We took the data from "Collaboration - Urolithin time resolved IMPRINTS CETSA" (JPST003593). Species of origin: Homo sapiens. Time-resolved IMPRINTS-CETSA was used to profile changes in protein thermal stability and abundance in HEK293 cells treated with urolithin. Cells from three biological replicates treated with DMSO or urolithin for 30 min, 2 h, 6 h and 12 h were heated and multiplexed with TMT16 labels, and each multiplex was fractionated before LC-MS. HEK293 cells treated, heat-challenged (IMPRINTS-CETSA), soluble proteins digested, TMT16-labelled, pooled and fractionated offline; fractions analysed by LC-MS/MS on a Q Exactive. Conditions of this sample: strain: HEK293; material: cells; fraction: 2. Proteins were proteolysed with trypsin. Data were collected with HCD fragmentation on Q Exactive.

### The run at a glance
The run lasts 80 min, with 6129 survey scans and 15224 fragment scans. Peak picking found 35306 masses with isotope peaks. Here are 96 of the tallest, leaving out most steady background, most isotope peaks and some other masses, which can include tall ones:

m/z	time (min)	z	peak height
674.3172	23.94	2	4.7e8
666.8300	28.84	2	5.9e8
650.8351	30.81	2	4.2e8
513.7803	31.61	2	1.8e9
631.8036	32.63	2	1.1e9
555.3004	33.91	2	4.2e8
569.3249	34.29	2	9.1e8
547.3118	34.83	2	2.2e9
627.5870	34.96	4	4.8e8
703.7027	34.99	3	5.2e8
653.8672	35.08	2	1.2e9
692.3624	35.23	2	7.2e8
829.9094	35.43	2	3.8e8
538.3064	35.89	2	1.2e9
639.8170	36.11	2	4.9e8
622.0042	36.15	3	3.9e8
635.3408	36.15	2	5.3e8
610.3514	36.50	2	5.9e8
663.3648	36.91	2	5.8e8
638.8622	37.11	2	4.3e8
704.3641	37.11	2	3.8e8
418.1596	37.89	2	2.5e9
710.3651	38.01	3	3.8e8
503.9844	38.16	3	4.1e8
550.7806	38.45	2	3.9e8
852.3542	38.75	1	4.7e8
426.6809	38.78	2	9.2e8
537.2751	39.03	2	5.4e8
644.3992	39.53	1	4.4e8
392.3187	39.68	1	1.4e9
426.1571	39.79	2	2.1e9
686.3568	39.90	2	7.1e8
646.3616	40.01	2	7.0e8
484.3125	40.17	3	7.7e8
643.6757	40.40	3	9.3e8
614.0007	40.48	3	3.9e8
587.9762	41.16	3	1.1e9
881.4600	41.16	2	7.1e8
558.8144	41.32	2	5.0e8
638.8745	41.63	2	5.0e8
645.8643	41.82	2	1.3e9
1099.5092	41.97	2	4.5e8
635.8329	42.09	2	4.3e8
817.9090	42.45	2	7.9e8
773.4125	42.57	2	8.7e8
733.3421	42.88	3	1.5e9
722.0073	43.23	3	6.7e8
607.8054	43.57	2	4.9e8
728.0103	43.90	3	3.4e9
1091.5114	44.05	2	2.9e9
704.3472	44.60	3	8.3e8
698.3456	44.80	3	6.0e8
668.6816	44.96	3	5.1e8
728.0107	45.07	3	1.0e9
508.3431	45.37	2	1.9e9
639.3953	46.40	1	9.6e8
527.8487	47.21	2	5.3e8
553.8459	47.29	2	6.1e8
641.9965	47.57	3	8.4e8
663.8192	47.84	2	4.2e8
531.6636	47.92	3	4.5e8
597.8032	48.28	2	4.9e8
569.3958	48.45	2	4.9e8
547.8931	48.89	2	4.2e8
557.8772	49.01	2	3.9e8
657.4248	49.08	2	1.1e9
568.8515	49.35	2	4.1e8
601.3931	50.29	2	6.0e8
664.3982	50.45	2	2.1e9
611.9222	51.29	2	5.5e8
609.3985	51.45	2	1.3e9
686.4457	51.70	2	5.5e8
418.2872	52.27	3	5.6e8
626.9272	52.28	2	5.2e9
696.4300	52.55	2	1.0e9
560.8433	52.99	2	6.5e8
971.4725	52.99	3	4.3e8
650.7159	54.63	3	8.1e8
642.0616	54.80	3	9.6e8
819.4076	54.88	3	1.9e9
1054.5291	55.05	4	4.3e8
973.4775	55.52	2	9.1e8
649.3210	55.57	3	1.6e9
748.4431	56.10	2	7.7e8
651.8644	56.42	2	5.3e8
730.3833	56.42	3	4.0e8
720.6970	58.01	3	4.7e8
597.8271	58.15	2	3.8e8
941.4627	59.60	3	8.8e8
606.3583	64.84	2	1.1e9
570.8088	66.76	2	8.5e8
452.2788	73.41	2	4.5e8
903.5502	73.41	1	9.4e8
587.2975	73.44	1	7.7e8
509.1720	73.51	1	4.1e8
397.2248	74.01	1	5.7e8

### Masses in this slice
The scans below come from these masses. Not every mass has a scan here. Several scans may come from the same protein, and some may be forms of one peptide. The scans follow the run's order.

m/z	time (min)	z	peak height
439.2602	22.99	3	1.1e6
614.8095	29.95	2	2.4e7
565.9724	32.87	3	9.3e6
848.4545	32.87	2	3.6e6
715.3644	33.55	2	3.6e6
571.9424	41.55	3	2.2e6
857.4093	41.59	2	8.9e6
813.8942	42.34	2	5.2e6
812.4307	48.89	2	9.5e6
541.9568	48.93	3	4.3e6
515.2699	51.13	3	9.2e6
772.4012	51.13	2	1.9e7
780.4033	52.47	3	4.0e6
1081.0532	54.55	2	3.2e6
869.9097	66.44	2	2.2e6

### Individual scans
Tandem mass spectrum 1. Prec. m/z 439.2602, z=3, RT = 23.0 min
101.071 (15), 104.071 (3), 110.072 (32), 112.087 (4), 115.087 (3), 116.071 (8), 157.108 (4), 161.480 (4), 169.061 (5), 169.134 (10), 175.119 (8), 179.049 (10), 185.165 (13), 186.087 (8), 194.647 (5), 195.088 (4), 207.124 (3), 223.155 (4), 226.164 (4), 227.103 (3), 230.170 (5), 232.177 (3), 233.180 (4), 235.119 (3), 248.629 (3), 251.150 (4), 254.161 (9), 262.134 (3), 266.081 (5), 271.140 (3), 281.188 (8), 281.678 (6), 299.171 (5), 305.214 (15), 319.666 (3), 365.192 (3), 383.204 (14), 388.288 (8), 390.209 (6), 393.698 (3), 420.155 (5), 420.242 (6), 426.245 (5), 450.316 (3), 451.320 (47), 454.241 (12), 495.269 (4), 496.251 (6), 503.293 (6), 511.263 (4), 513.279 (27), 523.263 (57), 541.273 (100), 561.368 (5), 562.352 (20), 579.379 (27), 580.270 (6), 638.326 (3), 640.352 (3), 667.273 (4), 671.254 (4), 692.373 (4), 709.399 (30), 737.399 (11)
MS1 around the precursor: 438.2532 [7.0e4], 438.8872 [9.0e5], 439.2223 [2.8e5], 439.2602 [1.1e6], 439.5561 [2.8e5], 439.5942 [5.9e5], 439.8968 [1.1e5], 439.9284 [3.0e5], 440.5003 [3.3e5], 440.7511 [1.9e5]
Fragment assignments: 451.320 [y(1)], 226.164 [y(1)++], 579.379 [y(2)], 254.161 [b(2)], 383.204 [b(3)], 454.241 [b(4)], 541.273 [b(5)], 271.140 [b(5)++], 638.326 [b(6)], 319.666 [b(6)++], 737.399 [b(7)], 561.368 [y(2)-H2O], 562.352 [y(2)-NH3], 281.678 [y(2)-NH3++], 365.192 [b(3)-H2O], 523.263 [b(5)-H2O], 262.134 [b(5)-H2O++], 426.245 [a(4)], 513.279 [a(5)], 709.399 [a(7)], 227.103 [internal PE], 101.071 [imm Q], 112.087 [imm R-NH3], 305.214 [whole tag]
Rank 1: RPEASPVQK(tmtpro) - near certain, 99%
From: MAP7 domain-containing protein 1 (MAP7D1, Q3KQU3)

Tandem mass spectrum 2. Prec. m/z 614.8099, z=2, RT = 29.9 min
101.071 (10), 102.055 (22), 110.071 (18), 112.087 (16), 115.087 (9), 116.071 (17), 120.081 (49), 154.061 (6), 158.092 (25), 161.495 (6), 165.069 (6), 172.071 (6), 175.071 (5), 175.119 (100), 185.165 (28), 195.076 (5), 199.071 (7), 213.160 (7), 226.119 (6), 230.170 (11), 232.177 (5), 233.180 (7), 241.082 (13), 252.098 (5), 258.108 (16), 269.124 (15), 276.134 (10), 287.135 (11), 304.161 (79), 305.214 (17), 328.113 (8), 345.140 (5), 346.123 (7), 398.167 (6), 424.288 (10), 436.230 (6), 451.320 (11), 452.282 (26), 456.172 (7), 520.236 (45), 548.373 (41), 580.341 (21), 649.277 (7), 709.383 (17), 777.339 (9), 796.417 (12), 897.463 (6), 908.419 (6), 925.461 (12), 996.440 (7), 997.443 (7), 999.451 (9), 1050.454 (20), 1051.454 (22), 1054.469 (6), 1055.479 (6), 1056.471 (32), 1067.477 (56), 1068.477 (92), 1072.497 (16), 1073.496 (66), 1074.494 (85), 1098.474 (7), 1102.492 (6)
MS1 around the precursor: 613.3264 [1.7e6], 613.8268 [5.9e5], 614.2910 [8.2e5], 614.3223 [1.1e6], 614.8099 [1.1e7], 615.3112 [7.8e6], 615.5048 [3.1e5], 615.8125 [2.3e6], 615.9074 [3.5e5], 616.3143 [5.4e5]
Fragment assignments: 175.119 [y(1)], 304.161 [y(2)], 520.236 [y(4)], 649.277 [y(5)], 777.339 [y(6)], 452.282 [b(1)], 580.341 [b(2)], 709.383 [b(3)], 796.417 [b(4)], 925.461 [b(5)], 158.092 [y(1)-NH3], 287.135 [y(2)-NH3], 424.288 [a(1)], 897.463 [a(5)], 328.113 [internal ESE-H2O], 345.140 [internal QES], 346.123 [internal ESE], 101.071 [imm Q], 102.055 [imm E], 112.087 [imm R-NH3], 120.081 [imm F], 305.214 [whole tag]
Rank 1: (tmtpro)-FQESEER - near certain, 99%
From: Heat shock 70 kDa protein 4 (HSPA4, P34932)

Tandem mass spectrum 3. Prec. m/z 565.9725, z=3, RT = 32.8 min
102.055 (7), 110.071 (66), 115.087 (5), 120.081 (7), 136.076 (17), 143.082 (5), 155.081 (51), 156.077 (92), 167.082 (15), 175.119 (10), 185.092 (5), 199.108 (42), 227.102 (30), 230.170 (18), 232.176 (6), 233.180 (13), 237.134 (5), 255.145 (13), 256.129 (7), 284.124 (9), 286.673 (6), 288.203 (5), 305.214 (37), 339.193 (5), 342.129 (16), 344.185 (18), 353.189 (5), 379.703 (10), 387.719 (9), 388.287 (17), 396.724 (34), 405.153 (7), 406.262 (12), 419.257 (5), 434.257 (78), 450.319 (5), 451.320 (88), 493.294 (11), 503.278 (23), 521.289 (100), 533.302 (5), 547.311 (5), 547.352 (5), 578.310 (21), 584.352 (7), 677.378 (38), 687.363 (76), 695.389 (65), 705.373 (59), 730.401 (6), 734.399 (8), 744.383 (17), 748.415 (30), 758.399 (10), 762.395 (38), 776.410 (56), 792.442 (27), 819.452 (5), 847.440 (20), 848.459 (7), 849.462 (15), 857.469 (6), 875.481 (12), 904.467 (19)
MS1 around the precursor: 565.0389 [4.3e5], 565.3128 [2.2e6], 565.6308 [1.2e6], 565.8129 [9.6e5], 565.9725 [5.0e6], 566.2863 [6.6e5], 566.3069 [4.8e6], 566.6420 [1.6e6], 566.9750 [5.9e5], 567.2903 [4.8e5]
Fragment assignments: 451.320 [y(1)], 695.389 [y(3)], 792.442 [y(4)], 396.724 [y(4)++], 849.462 [y(5)], 434.257 [b(1)], 521.289 [b(2)], 705.373 [b(4)], 776.410 [b(5)], 847.440 [b(6)], 904.467 [b(7)], 677.378 [y(3)-H2O], 339.193 [y(3)-H2O++], 387.719 [y(4)-H2O++], 503.278 [b(2)-H2O], 687.363 [b(4)-H2O], 758.399 [b(5)-H2O], 406.262 [a(1)], 493.294 [a(2)], 748.415 [a(5)], 819.452 [a(6)], 848.459 [parent++], 115.087 [internal AA-CO], 143.082 [internal AA], 155.081 [internal GP], 167.082 [internal SP-H2O], 185.092 [internal SP], 199.108 [internal PE-CO], 227.102 [internal PE], 256.129 [internal PSA], 284.124 [internal GPE], 342.129 [internal PED], 102.055 [imm E], 305.214 [whole tag]
Rank 1: (tmtpro)-ESPSAAGPEDK(tmtpro) - near certain, 99%
From: MAP7 domain-containing protein 1 (MAP7D1, Q3KQU3)

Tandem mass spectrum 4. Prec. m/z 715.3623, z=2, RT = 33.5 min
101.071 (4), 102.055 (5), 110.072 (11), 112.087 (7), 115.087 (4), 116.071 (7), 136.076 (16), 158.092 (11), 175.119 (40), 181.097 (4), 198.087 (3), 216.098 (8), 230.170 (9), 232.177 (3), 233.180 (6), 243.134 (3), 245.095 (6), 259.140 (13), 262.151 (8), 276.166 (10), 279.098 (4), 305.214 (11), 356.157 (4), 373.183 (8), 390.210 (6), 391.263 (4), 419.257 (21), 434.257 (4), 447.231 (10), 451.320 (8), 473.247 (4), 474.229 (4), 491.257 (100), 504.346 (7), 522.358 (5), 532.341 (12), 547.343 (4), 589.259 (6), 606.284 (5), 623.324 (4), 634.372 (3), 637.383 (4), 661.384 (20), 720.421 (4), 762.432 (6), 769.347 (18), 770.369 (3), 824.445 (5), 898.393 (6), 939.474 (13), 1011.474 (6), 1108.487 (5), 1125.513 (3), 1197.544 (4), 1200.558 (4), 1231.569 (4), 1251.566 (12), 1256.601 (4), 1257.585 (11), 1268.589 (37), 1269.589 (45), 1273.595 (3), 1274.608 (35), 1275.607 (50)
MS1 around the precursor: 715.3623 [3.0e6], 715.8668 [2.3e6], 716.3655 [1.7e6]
Fragment assignments: 175.119 [y(1)], 276.166 [y(2)], 390.210 [y(3)], 491.257 [y(4)], 606.284 [y(5)], 769.347 [y(6)], 898.393 [y(7)], 1011.474 [y(8)], 419.257 [b(1)], 532.341 [b(2)], 661.384 [b(3)], 824.445 [b(4)], 939.474 [b(5)], 158.092 [y(1)-NH3], 259.140 [y(2)-NH3], 373.183 [y(3)-NH3], 473.247 [y(4)-H2O], 474.229 [y(4)-NH3], 589.259 [y(5)-NH3], 391.263 [a(1)], 504.346 [a(2)], 198.087 [internal TN-H2O], 216.098 [internal TN], 243.134 [internal IE], 279.098 [internal YD], 102.055 [imm E], 112.087 [imm R-NH3], 136.076 [imm Y], 305.214 [whole tag]
Rank 1: (tmtpro)-NIEYDTNTR - near certain, 99%
From: DDB1- and CUL4-associated factor 10 (DCAF10, Q5QP82)

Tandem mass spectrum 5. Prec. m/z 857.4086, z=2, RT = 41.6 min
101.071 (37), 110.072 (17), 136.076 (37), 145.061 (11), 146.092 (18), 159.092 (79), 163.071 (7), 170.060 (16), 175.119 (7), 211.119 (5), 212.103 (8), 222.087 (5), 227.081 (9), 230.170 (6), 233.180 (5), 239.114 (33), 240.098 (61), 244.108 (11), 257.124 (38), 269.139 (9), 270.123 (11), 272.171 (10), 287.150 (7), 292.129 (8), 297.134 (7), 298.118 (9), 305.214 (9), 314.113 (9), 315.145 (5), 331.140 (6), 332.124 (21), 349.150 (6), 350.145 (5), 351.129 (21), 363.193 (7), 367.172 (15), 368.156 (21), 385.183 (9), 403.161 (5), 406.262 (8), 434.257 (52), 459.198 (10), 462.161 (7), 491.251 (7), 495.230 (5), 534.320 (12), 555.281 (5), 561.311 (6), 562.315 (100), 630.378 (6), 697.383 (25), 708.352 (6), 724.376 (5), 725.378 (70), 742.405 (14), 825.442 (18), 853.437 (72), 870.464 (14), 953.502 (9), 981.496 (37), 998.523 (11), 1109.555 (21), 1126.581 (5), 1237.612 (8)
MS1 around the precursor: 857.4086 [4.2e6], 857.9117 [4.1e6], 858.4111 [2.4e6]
Fragment assignments: 163.071 [y(2)], 349.150 [y(3)], 434.257 [b(1)], 562.315 [b(2)], 725.378 [b(3)], 853.437 [b(4)], 981.496 [b(5)], 1109.555 [b(6)], 1237.612 [b(7)], 145.061 [y(2)-H2O], 331.140 [y(3)-H2O], 459.198 [y(4)-H2O], 708.352 [b(3)-NH3], 406.262 [a(1)], 534.320 [a(2)], 697.383 [a(3)], 825.442 [a(4)], 953.502 [a(5)], 244.108 [internal WG], 257.124 [internal QQ], 287.150 [internal QW-CO], 292.129 [internal QY], 315.145 [internal QW], 385.183 [internal QQQ], 101.071 [imm Q], 136.076 [imm Y], 159.092 [imm W], 305.214 [whole tag]
Rank 1: (tmtpro)-EQYQQQQQWGS - near certain, 99%
From: Heterogeneous nuclear ribonucleoprotein D0 (HNRNPD, Q14103)

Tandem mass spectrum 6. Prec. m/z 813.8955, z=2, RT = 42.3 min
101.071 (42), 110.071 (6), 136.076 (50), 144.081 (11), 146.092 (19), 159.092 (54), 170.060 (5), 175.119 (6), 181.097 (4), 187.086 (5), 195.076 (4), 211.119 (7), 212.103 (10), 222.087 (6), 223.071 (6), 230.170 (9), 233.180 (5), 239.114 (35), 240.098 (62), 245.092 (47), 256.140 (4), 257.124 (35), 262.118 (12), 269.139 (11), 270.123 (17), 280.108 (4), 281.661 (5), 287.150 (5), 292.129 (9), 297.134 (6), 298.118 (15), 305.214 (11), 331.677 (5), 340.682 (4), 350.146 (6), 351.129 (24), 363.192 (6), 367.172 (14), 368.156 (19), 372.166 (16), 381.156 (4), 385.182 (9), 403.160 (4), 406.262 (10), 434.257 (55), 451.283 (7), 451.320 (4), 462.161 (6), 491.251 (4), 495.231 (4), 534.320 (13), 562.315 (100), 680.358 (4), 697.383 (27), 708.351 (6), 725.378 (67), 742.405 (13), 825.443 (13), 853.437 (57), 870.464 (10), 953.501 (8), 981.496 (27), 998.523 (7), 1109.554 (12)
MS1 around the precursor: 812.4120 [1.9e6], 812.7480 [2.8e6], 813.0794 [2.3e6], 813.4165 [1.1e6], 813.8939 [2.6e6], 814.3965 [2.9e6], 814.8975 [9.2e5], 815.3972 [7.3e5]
Relative to scan 5, the neutral mass is about 87.03 Da lighter. Recurring here: that scan's b(1), b(2), b(3), b(4), b(5) and b(6). Shifted by that mass: that scan's y(3) to 262.118 (y(2) here).
Fragment assignments: 262.118 [y(2)], 434.257 [b(1)], 562.315 [b(2)], 725.378 [b(3)], 853.437 [b(4)], 981.496 [b(5)], 1109.554 [b(6)], 372.166 [y(3)-H2O], 708.351 [b(3)-NH3], 406.262 [a(1)], 534.320 [a(2)], 697.383 [a(3)], 825.443 [a(4)], 953.501 [a(5)], 257.124 [internal QQ], 292.129 [internal QY], 385.182 [internal QQQ], 101.071 [imm Q], 136.076 [imm Y], 159.092 [imm W], 305.214 [whole tag]
Rank 1: (tmtpro)-EQYQQQQQWG - near certain, 99%
From: Heterogeneous nuclear ribonucleoprotein D0 (HNRNPD, Q14103)

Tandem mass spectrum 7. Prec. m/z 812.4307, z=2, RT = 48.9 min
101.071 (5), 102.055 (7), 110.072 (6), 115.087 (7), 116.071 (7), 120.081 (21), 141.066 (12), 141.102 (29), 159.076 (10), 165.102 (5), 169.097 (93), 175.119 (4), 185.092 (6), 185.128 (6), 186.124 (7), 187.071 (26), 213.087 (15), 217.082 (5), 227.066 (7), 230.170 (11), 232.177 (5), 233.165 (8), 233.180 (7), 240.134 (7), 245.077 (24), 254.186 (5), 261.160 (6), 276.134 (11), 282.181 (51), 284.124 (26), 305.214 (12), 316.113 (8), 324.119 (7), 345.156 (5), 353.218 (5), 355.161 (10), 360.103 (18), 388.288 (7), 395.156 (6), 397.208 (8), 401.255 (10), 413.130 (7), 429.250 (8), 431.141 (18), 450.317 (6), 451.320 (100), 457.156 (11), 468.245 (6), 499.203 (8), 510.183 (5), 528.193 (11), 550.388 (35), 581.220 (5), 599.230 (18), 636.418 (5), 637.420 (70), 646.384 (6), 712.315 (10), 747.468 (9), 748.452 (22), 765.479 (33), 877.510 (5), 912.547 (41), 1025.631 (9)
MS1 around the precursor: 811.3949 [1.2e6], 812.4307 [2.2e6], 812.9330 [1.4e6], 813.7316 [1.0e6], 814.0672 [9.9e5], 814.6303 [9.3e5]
Fragment assignments: 451.320 [y(1)], 550.388 [y(2)], 637.420 [y(3)], 765.479 [y(4)], 912.547 [y(5)], 1025.631 [y(6)], 187.071 [b(2)], 316.113 [b(3)], 431.141 [b(4)], 528.193 [b(5)], 599.230 [b(6)], 712.315 [b(7)], 747.468 [y(4)-H2O], 748.452 [y(4)-NH3], 413.130 [b(4)-H2O], 510.183 [b(5)-H2O], 581.220 [b(6)-H2O], 159.076 [a(2)], 141.102 [internal PA-CO], 169.097 [internal PA], 185.092 [internal DP-CO], 185.128 [internal AL], 213.087 [internal DP], 217.082 [internal DE-CO], 227.066 [internal DE-H2O], 233.165 [internal LF-CO], 245.077 [internal DE], 261.160 [internal LF], 276.134 [internal FQ], 282.181 [internal PAL], 284.124 [internal DPA], 360.103 [internal DED], 397.208 [internal DPAL], 429.250 [internal PALF], 457.156 [internal DEDP], 101.071 [imm Q], 102.055 [imm E], 120.081 [imm F], 305.214 [whole tag]
Rank 1: ADEDPALFQSVK(tmtpro) - near certain, 99%
From: Phosphatidylinositol transfer protein beta isoform (PITPNB, P48739)

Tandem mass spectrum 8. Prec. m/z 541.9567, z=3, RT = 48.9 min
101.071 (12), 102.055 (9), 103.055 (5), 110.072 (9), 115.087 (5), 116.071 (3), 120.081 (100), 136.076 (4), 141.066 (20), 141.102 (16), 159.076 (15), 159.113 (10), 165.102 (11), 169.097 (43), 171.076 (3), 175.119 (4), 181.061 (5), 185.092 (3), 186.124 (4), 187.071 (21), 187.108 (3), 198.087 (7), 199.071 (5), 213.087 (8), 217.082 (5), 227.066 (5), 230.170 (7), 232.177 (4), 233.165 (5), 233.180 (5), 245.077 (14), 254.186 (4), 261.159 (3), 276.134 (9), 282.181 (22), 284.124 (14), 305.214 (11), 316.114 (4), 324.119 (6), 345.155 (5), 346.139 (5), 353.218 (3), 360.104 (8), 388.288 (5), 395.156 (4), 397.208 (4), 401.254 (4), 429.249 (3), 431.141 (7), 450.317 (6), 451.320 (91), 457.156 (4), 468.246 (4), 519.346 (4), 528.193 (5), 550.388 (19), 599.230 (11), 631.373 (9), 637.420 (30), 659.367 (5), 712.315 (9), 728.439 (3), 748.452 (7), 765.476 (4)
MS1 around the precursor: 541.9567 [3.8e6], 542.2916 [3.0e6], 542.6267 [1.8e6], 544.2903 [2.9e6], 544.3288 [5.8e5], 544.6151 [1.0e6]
Same neutral mass as scan 7, in a different charge state and at about the same time. Recurring here: that scan's b(4), b(5), b(6), b(7), y(1), y(2), y(3) and y(4).
Fragment assignments: 451.320 [y(1)], 550.388 [y(2)], 637.420 [y(3)], 765.476 [y(4)], 187.071 [b(2)], 316.114 [b(3)], 431.141 [b(4)], 528.193 [b(5)], 599.230 [b(6)], 712.315 [b(7)], 748.452 [y(4)-NH3], 159.076 [a(2)], 141.102 [internal PA-CO], 159.113 [internal SV-CO], 169.097 [internal PA], 185.092 [internal DP-CO], 187.108 [internal SV], 213.087 [internal DP], 217.082 [internal DE-CO], 227.066 [internal DE-H2O], 233.165 [internal LF-CO], 245.077 [internal DE], 261.159 [internal LF], 276.134 [internal FQ], 282.181 [internal PAL], 284.124 [internal DPA], 360.104 [internal DED], 397.208 [internal DPAL], 429.249 [internal PALF], 457.156 [internal DEDP], 101.071 [imm Q], 102.055 [imm E], 120.081 [imm F], 305.214 [whole tag]
Rank 1: ADEDPALFQSVK(tmtpro) - near certain, 99%
From: Phosphatidylinositol transfer protein beta isoform (PITPNB, P48739)

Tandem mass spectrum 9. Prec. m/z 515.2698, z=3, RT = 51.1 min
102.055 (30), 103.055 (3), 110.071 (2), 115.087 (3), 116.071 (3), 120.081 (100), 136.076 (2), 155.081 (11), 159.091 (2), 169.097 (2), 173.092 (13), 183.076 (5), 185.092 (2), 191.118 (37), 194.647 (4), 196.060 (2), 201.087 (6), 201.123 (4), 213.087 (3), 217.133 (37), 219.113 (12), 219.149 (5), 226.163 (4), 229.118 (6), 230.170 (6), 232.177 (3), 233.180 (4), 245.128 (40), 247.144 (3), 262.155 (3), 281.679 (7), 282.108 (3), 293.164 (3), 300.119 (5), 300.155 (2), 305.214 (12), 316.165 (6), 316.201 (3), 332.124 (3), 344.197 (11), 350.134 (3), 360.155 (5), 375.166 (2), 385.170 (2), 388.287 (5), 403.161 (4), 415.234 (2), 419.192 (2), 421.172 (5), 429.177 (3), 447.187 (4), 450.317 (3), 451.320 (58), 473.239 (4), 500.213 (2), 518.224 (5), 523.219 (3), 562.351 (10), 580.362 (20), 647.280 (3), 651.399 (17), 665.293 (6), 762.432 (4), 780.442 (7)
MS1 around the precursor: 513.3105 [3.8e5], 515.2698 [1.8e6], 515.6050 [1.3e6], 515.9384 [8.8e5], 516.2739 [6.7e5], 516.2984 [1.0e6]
Fragment assignments: 451.320 [y(1)], 226.163 [y(1)++], 580.362 [y(2)], 651.399 [y(3)], 780.442 [y(4)], 219.113 [b(2)], 421.172 [b(4)], 518.224 [b(5)], 665.293 [b(6)], 562.351 [y(2)-H2O], 281.679 [y(2)-H2O++], 762.432 [y(4)-H2O], 403.161 [b(4)-H2O], 500.213 [b(5)-H2O], 647.280 [b(6)-H2O], 191.118 [a(2)], 173.092 [internal EA-CO], 183.076 [internal EA-H2O], 185.092 [internal DP-CO], 201.087 [internal EA], 201.123 [internal VE-CO], 213.087 [internal DP], 217.133 [internal PF-CO], 219.149 [internal FV-CO], 229.118 [internal VE], 245.128 [internal PF], 247.144 [internal FV], 282.108 [internal SDP-H2O], 300.119 [internal SDP], 300.155 [internal VEA], 332.124 [internal FSD-H2O], 344.197 [internal PFV], 350.134 [internal FSD], 360.155 [internal DPF], 447.187 [internal FSDP], 473.239 [internal PFVE], 102.055 [imm E], 120.081 [imm F], 305.214 [whole tag]
Rank 1: AFSDPFVEAEK(tmtpro) - near certain, 99%
From: Heat shock 70 kDa protein 4 (HSPA4, P34932)

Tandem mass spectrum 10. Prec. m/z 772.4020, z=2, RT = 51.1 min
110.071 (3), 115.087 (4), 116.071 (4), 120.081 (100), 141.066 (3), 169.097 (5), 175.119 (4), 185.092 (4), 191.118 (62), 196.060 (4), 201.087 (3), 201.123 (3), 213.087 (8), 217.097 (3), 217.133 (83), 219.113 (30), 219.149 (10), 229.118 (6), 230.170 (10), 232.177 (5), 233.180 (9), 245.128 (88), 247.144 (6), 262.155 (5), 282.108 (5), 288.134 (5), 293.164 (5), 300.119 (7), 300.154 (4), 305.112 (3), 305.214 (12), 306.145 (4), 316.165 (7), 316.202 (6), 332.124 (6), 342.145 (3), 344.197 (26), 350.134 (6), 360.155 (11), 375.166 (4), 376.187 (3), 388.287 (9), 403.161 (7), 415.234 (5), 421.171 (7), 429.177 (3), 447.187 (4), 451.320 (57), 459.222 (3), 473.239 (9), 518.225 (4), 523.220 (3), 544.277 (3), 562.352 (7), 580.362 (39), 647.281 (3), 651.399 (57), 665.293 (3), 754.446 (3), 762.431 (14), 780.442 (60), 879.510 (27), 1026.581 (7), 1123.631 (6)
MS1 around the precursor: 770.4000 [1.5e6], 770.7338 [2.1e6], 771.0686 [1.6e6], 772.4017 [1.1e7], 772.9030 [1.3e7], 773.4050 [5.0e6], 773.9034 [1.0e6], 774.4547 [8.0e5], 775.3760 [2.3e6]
Same neutral mass as scan 9, at another charge and at about the same time. The peaks in common include that scan's b(2), b(4), b(5), b(6), y(1), y(2), y(3) and y(4).
Fragment assignments: 451.320 [y(1)], 580.362 [y(2)], 651.399 [y(3)], 780.442 [y(4)], 879.510 [y(5)], 1026.581 [y(6)], 1123.631 [y(7)], 219.113 [b(2)], 306.145 [b(3)], 421.171 [b(4)], 518.225 [b(5)], 665.293 [b(6)], 562.352 [y(2)-H2O], 762.431 [y(4)-H2O], 288.134 [b(3)-H2O], 403.161 [b(4)-H2O], 647.281 [b(6)-H2O], 191.118 [a(2)], 185.092 [internal DP-CO], 201.087 [internal EA], 201.123 [internal VE-CO], 213.087 [internal DP], 217.133 [internal PF-CO], 219.149 [internal FV-CO], 229.118 [internal VE], 245.128 [internal PF], 247.144 [internal FV], 282.108 [internal SDP-H2O], 300.119 [internal SDP], 300.154 [internal VEA], 332.124 [internal FSD-H2O], 344.197 [internal PFV], 350.134 [internal FSD], 360.155 [internal DPF], 376.187 [internal FVE], 447.187 [internal FSDP], 459.222 [internal DPFV], 473.239 [internal PFVE], 544.277 [internal PFVEA], 120.081 [imm F], 305.214 [whole tag]
Rank 1: AFSDPFVEAEK(tmtpro) - near certain, 99%
From: Heat shock 70 kDa protein 4 (HSPA4, P34932)

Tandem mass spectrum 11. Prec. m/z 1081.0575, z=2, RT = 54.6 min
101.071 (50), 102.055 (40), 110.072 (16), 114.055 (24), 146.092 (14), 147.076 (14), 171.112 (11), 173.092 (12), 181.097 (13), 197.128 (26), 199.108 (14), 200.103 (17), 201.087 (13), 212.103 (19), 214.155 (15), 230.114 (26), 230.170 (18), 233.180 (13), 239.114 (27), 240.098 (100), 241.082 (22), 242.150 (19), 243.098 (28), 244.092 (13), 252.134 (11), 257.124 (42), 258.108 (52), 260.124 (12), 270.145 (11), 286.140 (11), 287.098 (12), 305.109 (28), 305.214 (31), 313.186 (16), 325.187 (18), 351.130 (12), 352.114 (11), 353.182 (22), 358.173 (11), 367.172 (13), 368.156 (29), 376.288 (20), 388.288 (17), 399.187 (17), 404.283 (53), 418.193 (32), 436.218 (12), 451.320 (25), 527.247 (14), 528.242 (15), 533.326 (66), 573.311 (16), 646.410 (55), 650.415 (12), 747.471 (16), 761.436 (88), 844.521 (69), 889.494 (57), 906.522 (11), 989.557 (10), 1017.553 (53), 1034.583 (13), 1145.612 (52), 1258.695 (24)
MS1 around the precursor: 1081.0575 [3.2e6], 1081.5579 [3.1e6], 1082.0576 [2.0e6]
Fragment assignments: 305.109 [y(3)], 418.193 [y(4)], 404.283 [b(1)], 533.326 [b(2)], 646.410 [b(3)], 761.436 [b(4)], 889.494 [b(5)], 1017.553 [b(6)], 1145.612 [b(7)], 1258.695 [b(8)], 287.098 [y(3)-H2O], 376.288 [a(1)], 989.557 [a(6)], 286.140 [internal LN(deam)G], 358.173 [internal TQQ], 101.071 [imm Q], 102.055 [imm E], 305.214 [whole tag]
Rank 1: (tmtpro)-VEIDQQQLTQQQLN(deam)GN - toss-up, 60%; or (tmtpro)-VEIDQQQLTQQQLNGN(deam) - long shot, 30%
From: PHD finger protein 6 (PHF6, Q8IWS0)

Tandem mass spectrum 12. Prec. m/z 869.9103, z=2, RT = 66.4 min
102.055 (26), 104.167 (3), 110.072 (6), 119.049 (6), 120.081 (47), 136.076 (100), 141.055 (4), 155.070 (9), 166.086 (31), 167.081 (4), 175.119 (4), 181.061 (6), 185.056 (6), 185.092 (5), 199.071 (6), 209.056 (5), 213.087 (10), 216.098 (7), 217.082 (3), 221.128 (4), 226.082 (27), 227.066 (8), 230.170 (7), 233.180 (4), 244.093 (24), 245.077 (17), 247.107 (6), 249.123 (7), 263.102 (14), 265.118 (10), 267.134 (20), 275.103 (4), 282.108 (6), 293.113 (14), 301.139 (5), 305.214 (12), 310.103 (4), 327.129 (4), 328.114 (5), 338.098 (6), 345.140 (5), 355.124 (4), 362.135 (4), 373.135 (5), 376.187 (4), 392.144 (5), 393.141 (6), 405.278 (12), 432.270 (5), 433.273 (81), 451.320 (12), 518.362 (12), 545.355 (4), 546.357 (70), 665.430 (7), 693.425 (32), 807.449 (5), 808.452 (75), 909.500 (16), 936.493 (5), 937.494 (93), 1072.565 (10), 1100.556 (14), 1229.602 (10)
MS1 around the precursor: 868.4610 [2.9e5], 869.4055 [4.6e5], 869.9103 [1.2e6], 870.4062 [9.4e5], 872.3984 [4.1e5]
Fragment assignments: 166.086 [y(1)], 267.134 [y(2)], 433.273 [b(1)], 546.357 [b(2)], 693.425 [b(3)], 808.452 [b(4)], 937.494 [b(5)], 1100.556 [b(6)], 1229.602 [b(7)], 249.123 [y(2)-H2O], 405.278 [a(1)], 518.362 [a(2)], 665.430 [a(3)], 909.500 [a(5)], 1072.565 [a(6)], 216.098 [internal EN-CO], 217.082 [internal DE-CO], 226.082 [internal EN-H2O], 227.066 [internal DE-H2O], 244.093 [internal EN], 245.077 [internal DE], 263.102 [internal FD], 265.118 [internal EY-CO], 275.103 [internal EY-H2O], 293.113 [internal EY], 327.129 [internal NET-H2O], 345.140 [internal NET], 355.124 [internal ENE-H2O], 373.135 [internal ENE], 376.187 [internal IFD], 392.144 [internal FDE], 102.055 [imm E], 120.081 [imm F], 136.076 [imm Y], 305.214 [whole tag]
Rank 1: (tmtpro)-QIFDEYENETF - near certain, 99%
From: MOB-like protein phocein (MOB4, Q9Y3A3)

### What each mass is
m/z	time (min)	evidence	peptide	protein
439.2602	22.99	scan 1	RPEASPVQK(tmtpro)	MAP7D1
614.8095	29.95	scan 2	(tmtpro)-FQESEER	HSPA4
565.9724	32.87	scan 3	(tmtpro)-ESPSAAGPEDK(tmtpro)	MAP7D1
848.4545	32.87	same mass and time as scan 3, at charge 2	(tmtpro)-ESPSAAGPEDK(tmtpro)	MAP7D1
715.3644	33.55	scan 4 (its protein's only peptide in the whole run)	(tmtpro)-NIEYDTNTR	DCAF10 (rests on one peptide)
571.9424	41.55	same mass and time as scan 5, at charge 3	(tmtpro)-EQYQQQQQWGS	HNRNPD
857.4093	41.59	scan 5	(tmtpro)-EQYQQQQQWGS	HNRNPD
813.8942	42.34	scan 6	(tmtpro)-EQYQQQQQWG	HNRNPD
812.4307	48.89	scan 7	ADEDPALFQSVK(tmtpro)	PITPNB
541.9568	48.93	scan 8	ADEDPALFQSVK(tmtpro)	PITPNB
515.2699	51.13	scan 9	AFSDPFVEAEK(tmtpro)	HSPA4
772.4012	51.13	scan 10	AFSDPFVEAEK(tmtpro)	HSPA4
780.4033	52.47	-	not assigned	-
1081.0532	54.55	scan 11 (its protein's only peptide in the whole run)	(tmtpro)-VEIDQQQLTQQQLN(deam)GN (uncertain)	PHF6 (rests on one peptide)
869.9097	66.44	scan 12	(tmtpro)-QIFDEYENETF	MOB4

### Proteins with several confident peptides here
- Scans 1 and 3: 2 peptides of MAP7 domain-containing protein 1 (MAP7D1, Q3KQU3). These scans cover residues 406-414 and 516-526 of its 841 residues.
- Scans 2, 9 and 10: 2 peptides of Heat shock 70 kDa protein 4 (HSPA4, P34932). These scans cover residues 74-84 and 689-695 of its 840 residues.
- Scans 5 and 6: 2 peptides of Heterogeneous nuclear ribonucleoprotein D0 (HNRNPD, Q14103). These scans cover residues 261-271 of its 355 residues.